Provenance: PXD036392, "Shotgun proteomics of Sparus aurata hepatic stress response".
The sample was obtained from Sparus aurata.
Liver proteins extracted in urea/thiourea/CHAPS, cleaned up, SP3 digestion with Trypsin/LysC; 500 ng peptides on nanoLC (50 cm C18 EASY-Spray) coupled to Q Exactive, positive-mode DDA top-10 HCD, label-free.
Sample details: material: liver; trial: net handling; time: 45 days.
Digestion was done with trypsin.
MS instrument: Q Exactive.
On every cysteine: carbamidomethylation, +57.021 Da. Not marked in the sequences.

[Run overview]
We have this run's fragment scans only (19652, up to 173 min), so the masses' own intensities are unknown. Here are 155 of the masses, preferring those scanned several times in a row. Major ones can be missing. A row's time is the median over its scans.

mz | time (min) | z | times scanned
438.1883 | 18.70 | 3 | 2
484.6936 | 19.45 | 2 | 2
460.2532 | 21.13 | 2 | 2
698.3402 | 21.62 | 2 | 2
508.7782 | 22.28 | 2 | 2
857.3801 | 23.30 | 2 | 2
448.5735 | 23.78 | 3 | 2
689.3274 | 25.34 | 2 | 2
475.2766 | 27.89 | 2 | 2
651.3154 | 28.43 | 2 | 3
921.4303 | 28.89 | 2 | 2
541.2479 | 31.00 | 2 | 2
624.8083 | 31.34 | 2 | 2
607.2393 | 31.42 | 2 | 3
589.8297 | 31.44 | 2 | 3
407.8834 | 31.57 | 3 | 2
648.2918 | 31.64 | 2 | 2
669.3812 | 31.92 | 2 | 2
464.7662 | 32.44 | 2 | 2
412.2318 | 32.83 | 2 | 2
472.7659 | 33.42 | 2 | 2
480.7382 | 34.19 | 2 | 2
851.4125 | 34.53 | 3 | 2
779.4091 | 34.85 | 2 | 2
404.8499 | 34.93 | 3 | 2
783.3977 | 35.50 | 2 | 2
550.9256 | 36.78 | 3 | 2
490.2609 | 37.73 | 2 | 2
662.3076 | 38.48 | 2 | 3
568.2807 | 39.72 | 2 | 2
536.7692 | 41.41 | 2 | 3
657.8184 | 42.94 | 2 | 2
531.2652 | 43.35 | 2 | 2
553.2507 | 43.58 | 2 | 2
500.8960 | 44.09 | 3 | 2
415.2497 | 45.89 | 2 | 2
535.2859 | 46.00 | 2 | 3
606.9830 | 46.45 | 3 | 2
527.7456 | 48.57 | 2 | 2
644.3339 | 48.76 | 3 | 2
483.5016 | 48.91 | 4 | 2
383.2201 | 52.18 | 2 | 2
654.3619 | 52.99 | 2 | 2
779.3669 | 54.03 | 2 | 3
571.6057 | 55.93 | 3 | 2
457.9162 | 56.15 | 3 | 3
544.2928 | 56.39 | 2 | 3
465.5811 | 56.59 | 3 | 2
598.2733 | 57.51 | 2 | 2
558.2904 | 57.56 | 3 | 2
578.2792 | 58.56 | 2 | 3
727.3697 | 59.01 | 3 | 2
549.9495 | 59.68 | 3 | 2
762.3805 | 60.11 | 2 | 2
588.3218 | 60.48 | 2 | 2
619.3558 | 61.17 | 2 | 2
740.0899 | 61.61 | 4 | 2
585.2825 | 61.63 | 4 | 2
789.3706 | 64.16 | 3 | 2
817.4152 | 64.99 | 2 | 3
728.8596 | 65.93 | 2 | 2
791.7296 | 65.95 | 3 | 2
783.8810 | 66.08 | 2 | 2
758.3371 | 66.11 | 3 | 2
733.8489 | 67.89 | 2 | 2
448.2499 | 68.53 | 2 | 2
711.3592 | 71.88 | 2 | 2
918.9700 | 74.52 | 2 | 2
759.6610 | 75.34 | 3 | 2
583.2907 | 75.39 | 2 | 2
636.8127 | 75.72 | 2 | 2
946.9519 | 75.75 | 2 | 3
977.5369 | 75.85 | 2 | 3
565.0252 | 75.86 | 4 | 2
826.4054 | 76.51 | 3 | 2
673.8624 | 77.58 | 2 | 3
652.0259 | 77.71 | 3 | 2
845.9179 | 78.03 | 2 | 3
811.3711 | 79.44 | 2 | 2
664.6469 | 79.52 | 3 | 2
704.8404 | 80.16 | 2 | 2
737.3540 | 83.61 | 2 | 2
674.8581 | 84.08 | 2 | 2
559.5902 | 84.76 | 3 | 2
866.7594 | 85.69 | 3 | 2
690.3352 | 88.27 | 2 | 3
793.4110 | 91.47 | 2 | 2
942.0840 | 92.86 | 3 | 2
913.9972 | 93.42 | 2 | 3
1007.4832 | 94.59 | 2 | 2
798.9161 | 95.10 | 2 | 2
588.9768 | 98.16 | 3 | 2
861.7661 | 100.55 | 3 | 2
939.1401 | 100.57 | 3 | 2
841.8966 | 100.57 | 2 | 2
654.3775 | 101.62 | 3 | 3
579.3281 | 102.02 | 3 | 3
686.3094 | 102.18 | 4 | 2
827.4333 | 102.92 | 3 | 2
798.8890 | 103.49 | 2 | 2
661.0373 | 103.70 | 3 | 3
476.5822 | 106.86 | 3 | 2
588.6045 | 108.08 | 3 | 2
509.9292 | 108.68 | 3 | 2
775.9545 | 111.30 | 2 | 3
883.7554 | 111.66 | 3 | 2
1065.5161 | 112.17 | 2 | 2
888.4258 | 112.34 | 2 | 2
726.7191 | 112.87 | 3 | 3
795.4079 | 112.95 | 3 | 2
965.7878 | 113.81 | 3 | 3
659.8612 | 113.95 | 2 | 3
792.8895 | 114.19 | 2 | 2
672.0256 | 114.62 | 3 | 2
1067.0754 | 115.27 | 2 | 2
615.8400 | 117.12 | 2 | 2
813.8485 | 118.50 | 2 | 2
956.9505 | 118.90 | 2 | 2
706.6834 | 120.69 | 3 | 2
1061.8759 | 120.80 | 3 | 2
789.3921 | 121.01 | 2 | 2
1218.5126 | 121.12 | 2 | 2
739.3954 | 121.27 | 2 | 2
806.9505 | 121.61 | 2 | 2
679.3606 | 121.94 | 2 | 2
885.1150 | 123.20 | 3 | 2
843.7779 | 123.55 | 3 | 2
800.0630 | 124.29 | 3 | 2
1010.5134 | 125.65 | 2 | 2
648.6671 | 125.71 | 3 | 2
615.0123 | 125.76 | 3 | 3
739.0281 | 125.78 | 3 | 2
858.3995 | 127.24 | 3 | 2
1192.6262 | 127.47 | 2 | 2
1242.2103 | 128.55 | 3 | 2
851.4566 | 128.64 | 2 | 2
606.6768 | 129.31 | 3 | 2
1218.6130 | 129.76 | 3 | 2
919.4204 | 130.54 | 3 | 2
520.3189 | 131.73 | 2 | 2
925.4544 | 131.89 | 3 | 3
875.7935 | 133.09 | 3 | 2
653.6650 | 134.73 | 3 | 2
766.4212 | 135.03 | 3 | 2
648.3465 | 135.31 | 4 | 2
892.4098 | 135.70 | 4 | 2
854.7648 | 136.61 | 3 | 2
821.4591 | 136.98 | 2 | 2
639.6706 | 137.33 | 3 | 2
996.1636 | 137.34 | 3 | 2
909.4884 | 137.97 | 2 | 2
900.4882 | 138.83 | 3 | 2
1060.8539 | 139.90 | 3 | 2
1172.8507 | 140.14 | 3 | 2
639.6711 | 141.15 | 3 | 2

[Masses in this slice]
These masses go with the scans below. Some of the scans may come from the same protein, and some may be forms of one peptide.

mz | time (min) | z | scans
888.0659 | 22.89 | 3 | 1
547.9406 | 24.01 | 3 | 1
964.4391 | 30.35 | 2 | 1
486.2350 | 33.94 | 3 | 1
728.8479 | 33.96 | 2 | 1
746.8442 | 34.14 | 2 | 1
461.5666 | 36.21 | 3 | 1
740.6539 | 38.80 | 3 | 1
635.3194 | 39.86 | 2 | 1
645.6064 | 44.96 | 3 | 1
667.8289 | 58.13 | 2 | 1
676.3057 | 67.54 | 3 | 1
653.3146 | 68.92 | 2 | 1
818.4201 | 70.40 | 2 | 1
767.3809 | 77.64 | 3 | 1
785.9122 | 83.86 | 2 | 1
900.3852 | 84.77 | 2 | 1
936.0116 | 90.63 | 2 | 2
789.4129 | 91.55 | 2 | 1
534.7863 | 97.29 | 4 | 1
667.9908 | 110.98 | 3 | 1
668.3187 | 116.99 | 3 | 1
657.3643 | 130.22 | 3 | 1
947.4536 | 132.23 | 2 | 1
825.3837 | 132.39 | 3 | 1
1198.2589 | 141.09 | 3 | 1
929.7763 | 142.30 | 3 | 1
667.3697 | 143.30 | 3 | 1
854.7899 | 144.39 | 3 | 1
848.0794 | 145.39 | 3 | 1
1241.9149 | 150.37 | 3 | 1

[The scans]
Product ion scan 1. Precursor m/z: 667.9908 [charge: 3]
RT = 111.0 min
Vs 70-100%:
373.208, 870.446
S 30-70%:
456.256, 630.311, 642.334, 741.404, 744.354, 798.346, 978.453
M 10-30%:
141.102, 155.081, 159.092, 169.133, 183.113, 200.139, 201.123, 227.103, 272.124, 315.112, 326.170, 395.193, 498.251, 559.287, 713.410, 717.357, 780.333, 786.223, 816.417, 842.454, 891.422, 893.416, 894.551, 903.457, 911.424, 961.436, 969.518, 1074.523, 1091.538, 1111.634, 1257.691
Peptide call: APGCPDLSILSFNGGFHGR, probability 0.90
What each peak is: 630.311 -> y6; 744.354 -> y7; 891.422 -> y8; 978.453 -> y9; 1091.538 -> y10; 798.346 -> b8; 911.424 -> b9; 961.436 -> y9-17; 780.333 -> b8-18; 893.416 -> b9-18; 141.102 -> a2; 315.112 -> int(PGC); 326.170 -> int(PDL)

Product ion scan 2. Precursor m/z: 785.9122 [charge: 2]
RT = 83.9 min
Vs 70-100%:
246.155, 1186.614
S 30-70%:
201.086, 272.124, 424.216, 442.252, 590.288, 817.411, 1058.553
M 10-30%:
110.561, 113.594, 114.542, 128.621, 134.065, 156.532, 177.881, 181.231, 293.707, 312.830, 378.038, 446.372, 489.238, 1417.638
Peptide call: EAAIGALQNITAGDAR, probability 0.99
What each peak is: 246.155 -> y2; 489.238 -> y5; 590.288 -> y6; 817.411 -> y8; 1058.553 -> y10; 1186.614 -> y12; 201.086 -> b2; 272.124 -> b3; 424.216 -> b5-18

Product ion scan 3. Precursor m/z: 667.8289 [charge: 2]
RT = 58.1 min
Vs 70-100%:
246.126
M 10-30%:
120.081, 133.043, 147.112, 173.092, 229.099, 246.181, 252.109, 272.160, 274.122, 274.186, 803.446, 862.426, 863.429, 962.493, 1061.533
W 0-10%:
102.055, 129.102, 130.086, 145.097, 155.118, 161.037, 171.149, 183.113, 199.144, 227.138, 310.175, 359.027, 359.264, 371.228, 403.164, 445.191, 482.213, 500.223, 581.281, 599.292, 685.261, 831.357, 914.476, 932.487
Peptide call: CLEETEDVIVK, probability 0.99
What each peak is: 147.112 -> y1; 246.181 -> y2; 359.264 -> y3; 803.446 -> y7; 932.487 -> y8; 1061.533 -> y9; 274.122 -> b2; 403.164 -> b3; 129.102 -> y1-18; 130.086 -> y1-17; 914.476 -> y8-18; 133.043 -> a1; 246.126 -> a2; 445.191 -> int(TEDV); 102.055 -> imm(E)

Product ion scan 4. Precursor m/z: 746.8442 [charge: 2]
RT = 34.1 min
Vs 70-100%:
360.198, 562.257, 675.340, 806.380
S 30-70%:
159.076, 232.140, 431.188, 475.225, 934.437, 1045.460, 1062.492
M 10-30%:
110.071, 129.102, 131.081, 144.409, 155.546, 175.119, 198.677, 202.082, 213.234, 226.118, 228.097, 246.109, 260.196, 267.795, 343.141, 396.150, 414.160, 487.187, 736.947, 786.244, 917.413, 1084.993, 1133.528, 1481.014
Peptide call: TGSNAQQMLSDQGR, probability 0.99
What each peak is: 175.119 -> y1; 232.140 -> y2; 360.198 -> y3; 475.225 -> y4; 562.257 -> y5; 675.340 -> y6; 806.380 -> y7; 934.437 -> y8; 1062.492 -> y9; 1133.528 -> y10; 159.076 -> b2; 246.109 -> b3; 431.188 -> b5; 917.413 -> y8-17; 1045.460 -> y9-17; 228.097 -> b3-18; 414.160 -> b5-17; 131.081 -> a2; 202.082 -> int(SN)

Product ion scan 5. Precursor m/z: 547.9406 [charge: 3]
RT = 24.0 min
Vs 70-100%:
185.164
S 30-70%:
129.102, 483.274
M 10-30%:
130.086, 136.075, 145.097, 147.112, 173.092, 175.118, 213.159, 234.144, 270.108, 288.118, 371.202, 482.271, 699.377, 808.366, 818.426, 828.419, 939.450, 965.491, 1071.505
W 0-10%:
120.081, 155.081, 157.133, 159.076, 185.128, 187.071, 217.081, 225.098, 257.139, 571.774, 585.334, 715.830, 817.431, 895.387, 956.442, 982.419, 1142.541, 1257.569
Peptide call: VIATDADQENTLHSK, probability 0.99
What each peak is: 147.112 -> y1; 234.144 -> y2; 371.202 -> y3; 585.334 -> y5; 699.377 -> y6; 828.419 -> y7; 1071.505 -> y9; 1142.541 -> y10; 571.774 -> y10^2+; 1257.569 -> y11; 213.159 -> b2; 129.102 -> y1-18; 130.086 -> y1-17; 939.450 -> y8-17; 185.164 -> a2; 145.097 -> int(AT-28); 155.081 -> int(AT-18); 157.133 -> int(IA-28); 159.076 -> int(DA-28); 173.092 -> int(AT); 185.128 -> int(IA); 187.071 -> int(DA); 217.081 -> int(TD); 225.098 -> int(HS); 270.108 -> int(ATD-18); 288.118 -> int(ATD)

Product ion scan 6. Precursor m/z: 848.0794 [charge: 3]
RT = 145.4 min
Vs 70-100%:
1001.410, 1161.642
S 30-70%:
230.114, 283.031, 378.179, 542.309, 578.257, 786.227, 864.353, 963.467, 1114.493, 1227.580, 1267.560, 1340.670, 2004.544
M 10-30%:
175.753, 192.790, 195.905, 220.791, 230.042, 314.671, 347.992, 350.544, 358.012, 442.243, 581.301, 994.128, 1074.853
Peptide call: AGTTWTQEIVDLLIHNGDAEACK, probability 0.90
What each peak is: 378.179 -> y3; 578.257 -> y5; 864.353 -> y8; 1001.410 -> y9; 1114.493 -> y10; 1227.580 -> y11; 1340.670 -> y12; 230.114 -> b3

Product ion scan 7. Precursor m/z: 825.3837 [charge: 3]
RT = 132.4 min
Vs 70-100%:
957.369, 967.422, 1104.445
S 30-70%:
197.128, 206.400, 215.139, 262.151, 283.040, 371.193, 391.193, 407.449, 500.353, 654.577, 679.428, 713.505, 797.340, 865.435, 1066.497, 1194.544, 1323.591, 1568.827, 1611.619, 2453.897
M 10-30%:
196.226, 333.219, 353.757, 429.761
Peptide call: QLGEIQNVGAVNFFCNYEESR, probability 0.90
What each peak is: 262.151 -> y2; 391.193 -> y3; 797.340 -> y6; 957.369 -> y7; 1104.445 -> y8; 967.422 -> y16^2+; 865.435 -> b8-17; 371.193 -> int(EIQ)

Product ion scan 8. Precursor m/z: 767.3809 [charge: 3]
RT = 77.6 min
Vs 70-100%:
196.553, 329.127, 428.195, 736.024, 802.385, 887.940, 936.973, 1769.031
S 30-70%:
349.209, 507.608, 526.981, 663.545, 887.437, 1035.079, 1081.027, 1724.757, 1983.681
Peptide call: CPAVVAVGPCEQLPDYNRVR, probability 0.60
What each peak is: 802.385 -> y13^2+; 887.437 -> y15^2+; 936.973 -> y16^2+; 329.127 -> b3; 428.195 -> b4; 887.940 -> y15^2+ iso1

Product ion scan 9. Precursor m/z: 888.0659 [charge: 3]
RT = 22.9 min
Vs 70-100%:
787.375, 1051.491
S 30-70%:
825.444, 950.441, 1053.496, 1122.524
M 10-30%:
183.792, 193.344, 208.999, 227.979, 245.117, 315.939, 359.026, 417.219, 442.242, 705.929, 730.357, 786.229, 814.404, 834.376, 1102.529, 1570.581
Peptide call: IDGAGAGSHSSQEAANSATYGGQQQNR, probability 0.60
What each peak is: 417.219 -> y3; 730.357 -> y6; 787.375 -> y7; 950.441 -> y8; 1051.491 -> y9; 1122.524 -> y10

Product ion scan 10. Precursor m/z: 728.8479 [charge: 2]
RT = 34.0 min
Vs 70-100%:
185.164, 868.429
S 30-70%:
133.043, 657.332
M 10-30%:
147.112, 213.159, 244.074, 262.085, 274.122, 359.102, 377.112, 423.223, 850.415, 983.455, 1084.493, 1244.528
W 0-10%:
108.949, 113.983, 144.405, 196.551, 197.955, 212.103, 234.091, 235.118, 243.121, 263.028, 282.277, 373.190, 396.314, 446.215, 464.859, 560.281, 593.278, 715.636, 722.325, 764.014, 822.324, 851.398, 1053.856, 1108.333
Peptide call: VICTDPNPHFEK, probability 0.99
What each peak is: 147.112 -> y1; 423.223 -> y3; 560.281 -> y4; 657.332 -> y5; 868.429 -> y7; 983.455 -> y8; 1084.493 -> y9; 1244.528 -> y10; 213.159 -> b2; 373.190 -> b3; 850.415 -> y7-18; 851.398 -> y7-17; 185.164 -> a2; 212.103 -> int(PN); 234.091 -> int(CT-28); 235.118 -> int(PH); 244.074 -> int(CT-18); 262.085 -> int(CT); 274.122 -> int(IC); 359.102 -> int(CTD-18); 377.112 -> int(CTD); 446.215 -> int(PNPH); 593.278 -> int(PNPHF); 722.325 -> int(PNPHFE); 133.043 -> imm(C(cam))

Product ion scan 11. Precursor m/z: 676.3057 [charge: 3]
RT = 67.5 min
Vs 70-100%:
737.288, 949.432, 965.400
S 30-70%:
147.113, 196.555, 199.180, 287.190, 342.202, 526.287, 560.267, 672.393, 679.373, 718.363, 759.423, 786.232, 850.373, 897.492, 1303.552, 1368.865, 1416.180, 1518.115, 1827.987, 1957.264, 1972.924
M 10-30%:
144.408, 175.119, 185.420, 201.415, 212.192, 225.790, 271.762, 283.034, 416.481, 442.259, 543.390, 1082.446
Peptide call: ARGQGTFCAIDICDDATR, probability 0.90
What each peak is: 175.119 -> y1; 737.288 -> y6; 850.373 -> y7; 965.400 -> y8; 718.363 -> b7; 949.432 -> b9; 342.202 -> int(IDI)

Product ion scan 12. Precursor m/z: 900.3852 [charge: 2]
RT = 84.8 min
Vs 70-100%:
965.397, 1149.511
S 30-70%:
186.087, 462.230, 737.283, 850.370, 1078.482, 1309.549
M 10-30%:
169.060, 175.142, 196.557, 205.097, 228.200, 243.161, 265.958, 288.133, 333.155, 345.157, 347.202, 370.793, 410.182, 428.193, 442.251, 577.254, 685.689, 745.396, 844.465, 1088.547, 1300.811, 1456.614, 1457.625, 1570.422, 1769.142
Against scan 11, this peptide measures about 227.14 Da lighter. The peaks in common include scan 11's y6, y7 and y8.
Peptide call: GQGTFCAIDICDDATR, probability 0.99
What each peak is: 347.202 -> y3; 462.230 -> y4; 577.254 -> y5; 737.283 -> y6; 850.370 -> y7; 965.397 -> y8; 1078.482 -> y9; 1149.511 -> y10; 1309.549 -> y11; 1456.614 -> y12; 186.087 -> b2; 169.060 -> b2-17; 345.157 -> int(CAI); 1457.625 -> y12 iso1

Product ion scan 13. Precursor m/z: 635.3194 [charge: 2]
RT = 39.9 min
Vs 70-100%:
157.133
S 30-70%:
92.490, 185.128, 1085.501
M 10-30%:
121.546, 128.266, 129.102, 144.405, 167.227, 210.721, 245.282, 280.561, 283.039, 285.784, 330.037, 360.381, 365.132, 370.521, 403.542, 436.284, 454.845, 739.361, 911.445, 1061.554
Peptide call: ALSSTASTAAFDK, probability 0.90
What each peak is: 739.361 -> y7; 911.445 -> y9; 1085.501 -> y11; 185.128 -> b2; 129.102 -> y1-18; 157.133 -> a2

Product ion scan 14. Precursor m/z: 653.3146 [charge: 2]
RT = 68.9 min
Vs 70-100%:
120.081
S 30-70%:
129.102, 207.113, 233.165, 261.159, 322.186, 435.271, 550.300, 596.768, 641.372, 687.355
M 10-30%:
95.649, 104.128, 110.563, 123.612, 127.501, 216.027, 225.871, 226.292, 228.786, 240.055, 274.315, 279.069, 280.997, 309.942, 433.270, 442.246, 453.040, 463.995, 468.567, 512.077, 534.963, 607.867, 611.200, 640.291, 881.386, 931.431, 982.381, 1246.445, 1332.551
Peptide call: IFNEDHDLFR, probability 0.99
What each peak is: 322.186 -> y2; 435.271 -> y3; 550.300 -> y4; 687.355 -> y5; 931.431 -> y7; 596.768 -> y9^2+; 261.159 -> b2; 233.165 -> a2; 120.081 -> imm(F)

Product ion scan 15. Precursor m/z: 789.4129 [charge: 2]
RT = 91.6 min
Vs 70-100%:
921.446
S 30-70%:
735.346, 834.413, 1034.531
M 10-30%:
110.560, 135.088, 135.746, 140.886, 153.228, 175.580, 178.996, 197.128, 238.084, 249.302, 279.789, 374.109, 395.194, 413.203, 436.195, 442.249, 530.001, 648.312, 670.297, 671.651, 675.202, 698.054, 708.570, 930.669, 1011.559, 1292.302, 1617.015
Peptide call: LTESLLSVSPSGMTR, probability 0.90
What each peak is: 648.312 -> y6; 735.346 -> y7; 834.413 -> y8; 921.446 -> y9; 1034.531 -> y10; 197.128 -> b2-18; 413.203 -> b4-18

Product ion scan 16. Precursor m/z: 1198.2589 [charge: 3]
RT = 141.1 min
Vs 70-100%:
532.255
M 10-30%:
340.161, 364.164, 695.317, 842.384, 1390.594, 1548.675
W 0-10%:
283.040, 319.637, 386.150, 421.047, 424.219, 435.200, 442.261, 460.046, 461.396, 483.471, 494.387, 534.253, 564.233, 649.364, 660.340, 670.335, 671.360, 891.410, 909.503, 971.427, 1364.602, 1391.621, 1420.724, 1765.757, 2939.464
Peptide call: SLTQFTKPGGQLTLLEIGCGTGTNFEFYPAGCK, probability 0.90
What each peak is: 364.164 -> y3; 435.200 -> y4; 532.255 -> y5; 695.317 -> y6; 842.384 -> y7; 971.427 -> y8; 1390.594 -> y12; 1548.675 -> y14; 660.340 -> b6-18; 671.360 -> b13-18^2+; 340.161 -> int(PGGQ); 386.150 -> int(PAGC)

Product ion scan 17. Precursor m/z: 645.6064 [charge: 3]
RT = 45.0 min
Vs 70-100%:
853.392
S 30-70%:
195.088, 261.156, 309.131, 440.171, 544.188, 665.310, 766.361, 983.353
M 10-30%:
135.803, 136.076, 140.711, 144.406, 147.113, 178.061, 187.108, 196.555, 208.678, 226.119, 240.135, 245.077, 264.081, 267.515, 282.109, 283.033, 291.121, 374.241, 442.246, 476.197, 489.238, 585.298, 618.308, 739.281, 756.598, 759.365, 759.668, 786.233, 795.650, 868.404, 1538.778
Peptide call: GHNMPSDEDVSTCMINK, probability 0.99
What each peak is: 147.113 -> y1; 261.156 -> y2; 374.241 -> y3; 665.310 -> y5; 766.361 -> y6; 853.392 -> y7; 195.088 -> b2; 309.131 -> b3; 440.171 -> b4; 739.281 -> b7; 983.353 -> b9; 291.121 -> b3-18; 187.108 -> int(VS); 245.077 -> int(DE); 544.188 -> int(PSDED)

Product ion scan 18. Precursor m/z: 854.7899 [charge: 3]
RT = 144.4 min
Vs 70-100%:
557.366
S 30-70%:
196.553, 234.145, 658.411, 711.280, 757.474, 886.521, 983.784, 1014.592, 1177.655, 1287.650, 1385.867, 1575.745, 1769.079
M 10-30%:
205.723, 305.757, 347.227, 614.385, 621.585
Peptide call: LKPNPELMFTDVYQEVTPLLSK, probability 0.90
What each peak is: 234.145 -> y2; 347.227 -> y3; 557.366 -> y5; 658.411 -> y6; 757.474 -> y7; 886.521 -> y8; 1014.592 -> y9; 1177.655 -> y10

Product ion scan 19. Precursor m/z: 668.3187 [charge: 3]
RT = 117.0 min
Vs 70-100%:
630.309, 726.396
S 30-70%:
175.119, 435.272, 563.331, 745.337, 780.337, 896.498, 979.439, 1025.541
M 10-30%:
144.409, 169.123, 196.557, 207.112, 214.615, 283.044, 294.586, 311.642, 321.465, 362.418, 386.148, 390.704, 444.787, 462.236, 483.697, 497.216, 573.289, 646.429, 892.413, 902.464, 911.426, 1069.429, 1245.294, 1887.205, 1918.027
Relative to scan 1, the neutral mass is about 0.98 Da heavier. Recurring here: that scan's b9 and y6. Moved by the same mass: that scan's y7 to 745.337, y8 to 892.413, y9 to 979.439.
Peptide call: APGCPDLSILSFN[Deamidated]GGFHGR, probability 0.90
What each peak is: 175.119 -> y1; 573.289 -> y5; 630.309 -> y6; 745.337 -> y7; 892.413 -> y8; 979.439 -> y9; 386.148 -> b4; 911.426 -> b9; 780.337 -> b8-18

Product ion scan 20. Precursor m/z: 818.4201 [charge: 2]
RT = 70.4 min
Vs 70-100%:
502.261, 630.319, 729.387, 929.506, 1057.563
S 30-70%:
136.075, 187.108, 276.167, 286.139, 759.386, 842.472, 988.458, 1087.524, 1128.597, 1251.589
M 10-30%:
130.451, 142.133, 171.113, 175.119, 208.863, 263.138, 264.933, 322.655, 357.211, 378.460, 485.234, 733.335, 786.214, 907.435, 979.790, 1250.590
Peptide call: ASVSYAQSLVGAPETR, probability 0.98
What each peak is: 175.119 -> y1; 276.167 -> y2; 502.261 -> y4; 630.319 -> y6; 729.387 -> y7; 842.472 -> y8; 929.506 -> y9; 1057.563 -> y10; 1128.597 -> y11; 485.234 -> y4-17; 187.108 -> int(SV); 357.211 -> int(SLVG); 136.075 -> imm(Y)

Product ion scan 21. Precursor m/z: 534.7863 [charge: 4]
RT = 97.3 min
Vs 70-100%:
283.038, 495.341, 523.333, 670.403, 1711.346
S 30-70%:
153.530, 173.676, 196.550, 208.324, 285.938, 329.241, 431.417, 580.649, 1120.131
Peptide call: VRAPVFNPDLGVHEVDLMK, probability 0.50
What each peak is: 523.333 -> b5; 670.403 -> b6; 495.341 -> a5

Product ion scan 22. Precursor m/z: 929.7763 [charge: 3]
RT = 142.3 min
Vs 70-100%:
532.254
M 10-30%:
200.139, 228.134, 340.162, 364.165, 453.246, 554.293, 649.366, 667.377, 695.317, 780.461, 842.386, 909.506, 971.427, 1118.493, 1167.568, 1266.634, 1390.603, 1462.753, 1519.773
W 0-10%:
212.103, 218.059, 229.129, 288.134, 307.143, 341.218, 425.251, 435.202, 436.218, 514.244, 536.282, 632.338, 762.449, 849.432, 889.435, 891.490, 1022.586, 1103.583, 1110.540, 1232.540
Relative to scan 16, the neutral mass is about 805.45 Da lighter. Recurring here: scan 16's y3, y4, y5, y6, y7, y8 and y12.
Peptide call: PGGQLTLLEIGCGTGTNFEFYPAGCK, probability 0.99
What each peak is: 307.143 -> y2; 364.165 -> y3; 435.202 -> y4; 532.254 -> y5; 695.317 -> y6; 842.386 -> y7; 971.427 -> y8; 1118.493 -> y9; 1232.540 -> y10; 1390.603 -> y12; 212.103 -> b3; 340.162 -> b4; 453.246 -> b5; 554.293 -> b6; 667.377 -> b7; 780.461 -> b8; 909.506 -> b9; 1022.586 -> b10; 436.218 -> b5-17; 536.282 -> b6-18; 649.366 -> b7-18; 762.449 -> b8-18; 891.490 -> b9-18; 425.251 -> a5; 218.059 -> int(GC)

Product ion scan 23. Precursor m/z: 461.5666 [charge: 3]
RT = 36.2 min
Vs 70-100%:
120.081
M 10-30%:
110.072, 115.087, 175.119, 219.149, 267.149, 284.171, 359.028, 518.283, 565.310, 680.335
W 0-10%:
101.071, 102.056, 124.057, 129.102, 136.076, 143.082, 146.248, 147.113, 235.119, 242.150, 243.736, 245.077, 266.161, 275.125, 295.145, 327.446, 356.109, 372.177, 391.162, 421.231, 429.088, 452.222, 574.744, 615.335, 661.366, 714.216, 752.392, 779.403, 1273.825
Peptide call: FFQDEVVPHHK, probability 0.99
What each peak is: 147.113 -> y1; 284.171 -> y2; 421.231 -> y3; 518.283 -> y4; 295.145 -> b2; 129.102 -> y1-18; 266.161 -> y2-18; 267.149 -> a2; 235.119 -> int(PH); 245.077 -> int(DE); 275.125 -> int(HH); 372.177 -> int(PHH); 391.162 -> int(FQD); 101.071 -> imm(Q); 102.056 -> imm(E); 110.072 -> imm(H); 120.081 -> imm(F)

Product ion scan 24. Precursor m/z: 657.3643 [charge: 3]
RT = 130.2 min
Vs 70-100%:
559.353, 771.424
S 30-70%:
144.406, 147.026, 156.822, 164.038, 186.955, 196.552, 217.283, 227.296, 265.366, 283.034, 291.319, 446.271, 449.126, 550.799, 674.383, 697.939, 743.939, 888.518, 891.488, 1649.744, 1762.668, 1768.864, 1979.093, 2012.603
Peptide call: KLDVSIDVPDTLDLSALR, probability 0.90
What each peak is: 446.271 -> y4; 559.353 -> y5; 674.383 -> y6; 888.518 -> y8; 550.799 -> y10^2+; 771.424 -> b7

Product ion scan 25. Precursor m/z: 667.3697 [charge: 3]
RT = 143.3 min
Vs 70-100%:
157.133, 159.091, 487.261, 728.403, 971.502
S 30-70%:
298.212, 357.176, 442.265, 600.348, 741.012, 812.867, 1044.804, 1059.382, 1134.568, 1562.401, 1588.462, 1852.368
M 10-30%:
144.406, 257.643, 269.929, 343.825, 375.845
Peptide call: AIIVIQDIYGWQLPNTR, probability 0.90
What each peak is: 487.261 -> y4; 600.348 -> y5; 728.403 -> y6; 971.502 -> y8; 1134.568 -> y9; 298.212 -> b3; 157.133 -> a2; 357.176 -> int(IQD); 159.091 -> imm(W)

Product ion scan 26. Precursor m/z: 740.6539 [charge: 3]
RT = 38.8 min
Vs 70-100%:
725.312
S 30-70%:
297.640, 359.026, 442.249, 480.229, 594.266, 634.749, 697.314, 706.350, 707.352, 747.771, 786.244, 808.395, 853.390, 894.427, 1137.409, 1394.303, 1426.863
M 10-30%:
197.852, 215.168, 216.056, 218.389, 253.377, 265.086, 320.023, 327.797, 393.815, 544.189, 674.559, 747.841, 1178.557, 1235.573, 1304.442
Compared with scan 17, this peptide measures about 285.14 Da heavier. Shared peaks include that scan's y7. Moved by the same mass: scan 17's b2 to 480.229 (b4 here), b3 to 594.266 (b5 here), b4 to 725.312 (b6 here).
Peptide call: ERGHNMPSDEDVSTCMINK, probability 0.90
What each peak is: 853.390 -> y7; 480.229 -> b4; 594.266 -> b5; 297.640 -> b5^2+; 725.312 -> b6; 634.749 -> b11^2+; 697.314 -> a6; 544.189 -> int(PSDED)

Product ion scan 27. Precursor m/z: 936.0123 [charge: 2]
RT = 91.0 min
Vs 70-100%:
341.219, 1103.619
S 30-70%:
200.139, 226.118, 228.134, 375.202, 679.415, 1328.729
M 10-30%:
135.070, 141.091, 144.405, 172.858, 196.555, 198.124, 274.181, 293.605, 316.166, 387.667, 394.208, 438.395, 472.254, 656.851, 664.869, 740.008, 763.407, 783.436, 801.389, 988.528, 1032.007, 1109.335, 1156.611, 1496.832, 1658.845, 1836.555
Peptide call: NLFPAPQPNNVPVAAPPK, probability 0.90
What each peak is: 341.219 -> y3; 679.415 -> y7; 1103.619 -> y11; 1328.729 -> y13; 664.869 -> y13^2+; 1496.832 -> y15; 228.134 -> b2; 375.202 -> b3; 472.254 -> b4; 200.139 -> a2; 198.124 -> int(PQ-28); 226.118 -> int(PQ); 316.166 -> int(FPA); 394.208 -> int(PAPQ)

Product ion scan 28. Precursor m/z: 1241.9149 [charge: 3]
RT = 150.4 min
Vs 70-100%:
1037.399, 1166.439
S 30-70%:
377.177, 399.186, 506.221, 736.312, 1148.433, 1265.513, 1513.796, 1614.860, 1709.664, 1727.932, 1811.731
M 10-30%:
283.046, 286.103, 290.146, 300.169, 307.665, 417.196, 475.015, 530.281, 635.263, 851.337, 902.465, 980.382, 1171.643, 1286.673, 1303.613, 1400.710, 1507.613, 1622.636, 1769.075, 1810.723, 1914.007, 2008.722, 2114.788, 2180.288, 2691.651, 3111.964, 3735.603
Peptide call: DSTLIMQLLRDNLTLWTSDNQVEGEDTEESRD, probability 0.99
What each peak is: 290.146 -> y2; 377.177 -> y3; 506.221 -> y4; 635.263 -> y5; 736.312 -> y6; 851.337 -> y7; 980.382 -> y8; 1037.399 -> y9; 1166.439 -> y10; 1265.513 -> y11; 1507.613 -> y13; 1622.636 -> y14; 1709.664 -> y15; 1810.723 -> y16; 417.196 -> b4; 530.281 -> b5; 902.465 -> b8; 1171.643 -> b10; 1286.673 -> b11; 1400.710 -> b12; 1513.796 -> b13; 1614.860 -> b14; 1727.932 -> b15; 1914.007 -> b16; 1148.433 -> y10-18; 286.103 -> b3-18; 399.186 -> b4-18; 300.169 -> int(LW); 1811.731 -> y16 iso1

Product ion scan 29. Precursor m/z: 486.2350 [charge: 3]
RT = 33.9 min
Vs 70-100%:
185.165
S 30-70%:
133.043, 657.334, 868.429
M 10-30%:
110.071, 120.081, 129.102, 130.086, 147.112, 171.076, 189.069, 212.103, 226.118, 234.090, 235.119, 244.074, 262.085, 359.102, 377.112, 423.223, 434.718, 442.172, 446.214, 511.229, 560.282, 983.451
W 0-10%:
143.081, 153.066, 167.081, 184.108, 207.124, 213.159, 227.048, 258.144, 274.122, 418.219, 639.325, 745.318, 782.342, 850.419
Same neutral mass as scan 10, at another charge and at about the same time. Shared peaks include that scan's b2, y1, y3, y4, y5, y7 and y8.
Peptide call: VICTDPNPHFEK, probability 0.99
What each peak is: 147.112 -> y1; 423.223 -> y3; 560.282 -> y4; 657.334 -> y5; 868.429 -> y7; 434.718 -> y7^2+; 983.451 -> y8; 213.159 -> b2; 129.102 -> y1-18; 130.086 -> y1-17; 258.144 -> y2-18; 639.325 -> y5-18; 850.419 -> y7-18; 782.342 -> b7-18; 185.165 -> a2; 184.108 -> int(PN-28); 207.124 -> int(PH-28); 212.103 -> int(PN); 234.090 -> int(CT-28); 235.119 -> int(PH); 244.074 -> int(CT-18); 262.085 -> int(CT); 274.122 -> int(IC); 359.102 -> int(CTD-18); 377.112 -> int(CTD); 446.214 -> int(PNPH); 511.229 -> int(PHFE); 110.071 -> imm(H); 120.081 -> imm(F); 133.043 -> imm(C(cam))

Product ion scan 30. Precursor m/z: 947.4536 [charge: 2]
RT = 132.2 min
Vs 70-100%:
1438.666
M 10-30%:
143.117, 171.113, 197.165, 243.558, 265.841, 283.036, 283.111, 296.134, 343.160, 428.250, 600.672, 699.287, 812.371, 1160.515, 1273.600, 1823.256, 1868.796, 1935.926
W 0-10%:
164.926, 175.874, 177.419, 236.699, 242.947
Peptide call: GIEGVPSVDDLISNYCR, probability 0.90
What each peak is: 699.287 -> y5; 812.371 -> y6; 1438.666 -> y12; 171.113 -> b2; 143.117 -> a2; 428.250 -> int(LISN)

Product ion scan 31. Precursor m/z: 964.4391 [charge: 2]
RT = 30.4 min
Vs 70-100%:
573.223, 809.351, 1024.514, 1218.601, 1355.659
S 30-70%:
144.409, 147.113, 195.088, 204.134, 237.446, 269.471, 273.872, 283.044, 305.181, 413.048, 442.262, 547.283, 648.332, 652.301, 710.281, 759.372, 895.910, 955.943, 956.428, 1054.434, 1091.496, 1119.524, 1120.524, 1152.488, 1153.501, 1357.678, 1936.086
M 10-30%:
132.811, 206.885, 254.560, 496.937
Peptide call: HGCAFHVDEVQTGGGATGK, probability 0.99
What each peak is: 147.113 -> y1; 204.134 -> y2; 305.181 -> y3; 547.283 -> y7; 648.332 -> y8; 1119.524 -> y12; 1218.601 -> y13; 1355.659 -> y14; 895.910 -> y18^2+; 195.088 -> b2; 573.223 -> b5; 710.281 -> b6; 809.351 -> b7; 1152.488 -> b10; 1120.524 -> y12 iso1; 1153.501 -> b10 iso1

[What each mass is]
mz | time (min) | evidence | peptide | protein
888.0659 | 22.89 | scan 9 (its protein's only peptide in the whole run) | IDGAGAGSHSSQEAANSATYGGQQQNR (uncertain) | XRN1, if the peptide is right (rests on one peptide)
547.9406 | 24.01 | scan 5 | VIATDADQENTLHSK | Desmoglein 2 (A0A671Y448)
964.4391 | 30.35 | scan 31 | HGCAFHVDEVQTGGGATGK | ABAT
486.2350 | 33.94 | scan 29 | VICTDPNPHFEK | TMT1A
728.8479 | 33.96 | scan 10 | VICTDPNPHFEK | TMT1A
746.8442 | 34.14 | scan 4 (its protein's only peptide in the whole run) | TGSNAQQMLSDQGR | FXYD domain-containing ion transport regulator (A0A671WIJ5) (rests on one peptide)
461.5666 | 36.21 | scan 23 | FFQDEVVPHHK | ACADL
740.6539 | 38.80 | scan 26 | ERGHNMPSDEDVSTCMINK | ABAT
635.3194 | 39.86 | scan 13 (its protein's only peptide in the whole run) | ALSSTASTAAFDK | EEFSEC (rests on one peptide)
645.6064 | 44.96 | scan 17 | GHNMPSDEDVSTCMINK | ABAT
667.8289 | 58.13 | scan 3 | CLEETEDVIVK | ABAT
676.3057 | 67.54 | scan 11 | ARGQGTFCAIDICDDATR | ABAT
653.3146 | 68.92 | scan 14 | IFNEDHDLFR | ACADL
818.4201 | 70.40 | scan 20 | ASVSYAQSLVGAPETR | UQCRC1
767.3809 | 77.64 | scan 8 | CPAVVAVGPCEQLPDYNRVR (uncertain) | UQCRC1, if the peptide is right
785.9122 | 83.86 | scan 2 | EAAIGALQNITAGDAR | Plakophilin 3b (A0A671UC39)
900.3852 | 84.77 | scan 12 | GQGTFCAIDICDDATR | ABAT
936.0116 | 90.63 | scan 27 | NLFPAPQPNNVPVAAPPK | NNT
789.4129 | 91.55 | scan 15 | LTESLLSVSPSGMTR | ABAT
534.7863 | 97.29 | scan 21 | VRAPVFNPDLGVHEVDLMK (uncertain) | NNT, if the peptide is right
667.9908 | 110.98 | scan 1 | APGCPDLSILSFNGGFHGR | ABAT
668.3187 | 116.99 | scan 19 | APGCPDLSILSFN[Deamidated]GGFHGR | ABAT
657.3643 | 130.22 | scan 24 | KLDVSIDVPDTLDLSALR | USP5
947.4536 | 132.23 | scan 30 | GIEGVPSVDDLISNYCR | ACAD11
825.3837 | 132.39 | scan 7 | QLGEIQNVGAVNFFCNYEESR | ABAT
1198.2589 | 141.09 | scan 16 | SLTQFTKPGGQLTLLEIGCGTGTNFEFYPAGCK | TMT1A
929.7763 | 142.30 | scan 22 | PGGQLTLLEIGCGTGTNFEFYPAGCK | TMT1A
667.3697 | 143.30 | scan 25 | AIIVIQDIYGWQLPNTR | CMBL
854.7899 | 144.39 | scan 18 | LKPNPELMFTDVYQEVTPLLSK | BCKDHA
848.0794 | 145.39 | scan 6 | AGTTWTQEIVDLLIHNGDAEACK | SULT1C4
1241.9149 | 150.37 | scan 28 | DSTLIMQLLRDNLTLWTSDNQVEGEDTEESRD | Tyrosine 3-monooxygenase/tryptophan 5-monooxygenase activation protein, beta polypeptide like (A0A671V5M6)

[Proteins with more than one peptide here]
- Scans 1, 3, 7, 11, 12, 15, 17, 19, 26 and 31: 9 peptides of 4-aminobutyrate aminotransferase, mitochondrial (ABAT, A0A671UYV3). These scans cover residues 61-81, 143-157, 183-220, 269-279, 319-337 and 433-450 of its 512 residues.
- Scans 10, 16, 22 and 29: 3 peptides of Thiol methyltransferase 1A (TMT1A, A0A671XVH7). These scans cover residues 60-104 of its 242 residues.
- Scans 14 and 23: 2 peptides of Long-chain specific acyl-CoA dehydrogenase, mitochondrial (ACADL, A0A671WYB1). These scans cover residues 54-63 and 69-79 of its 432 residues.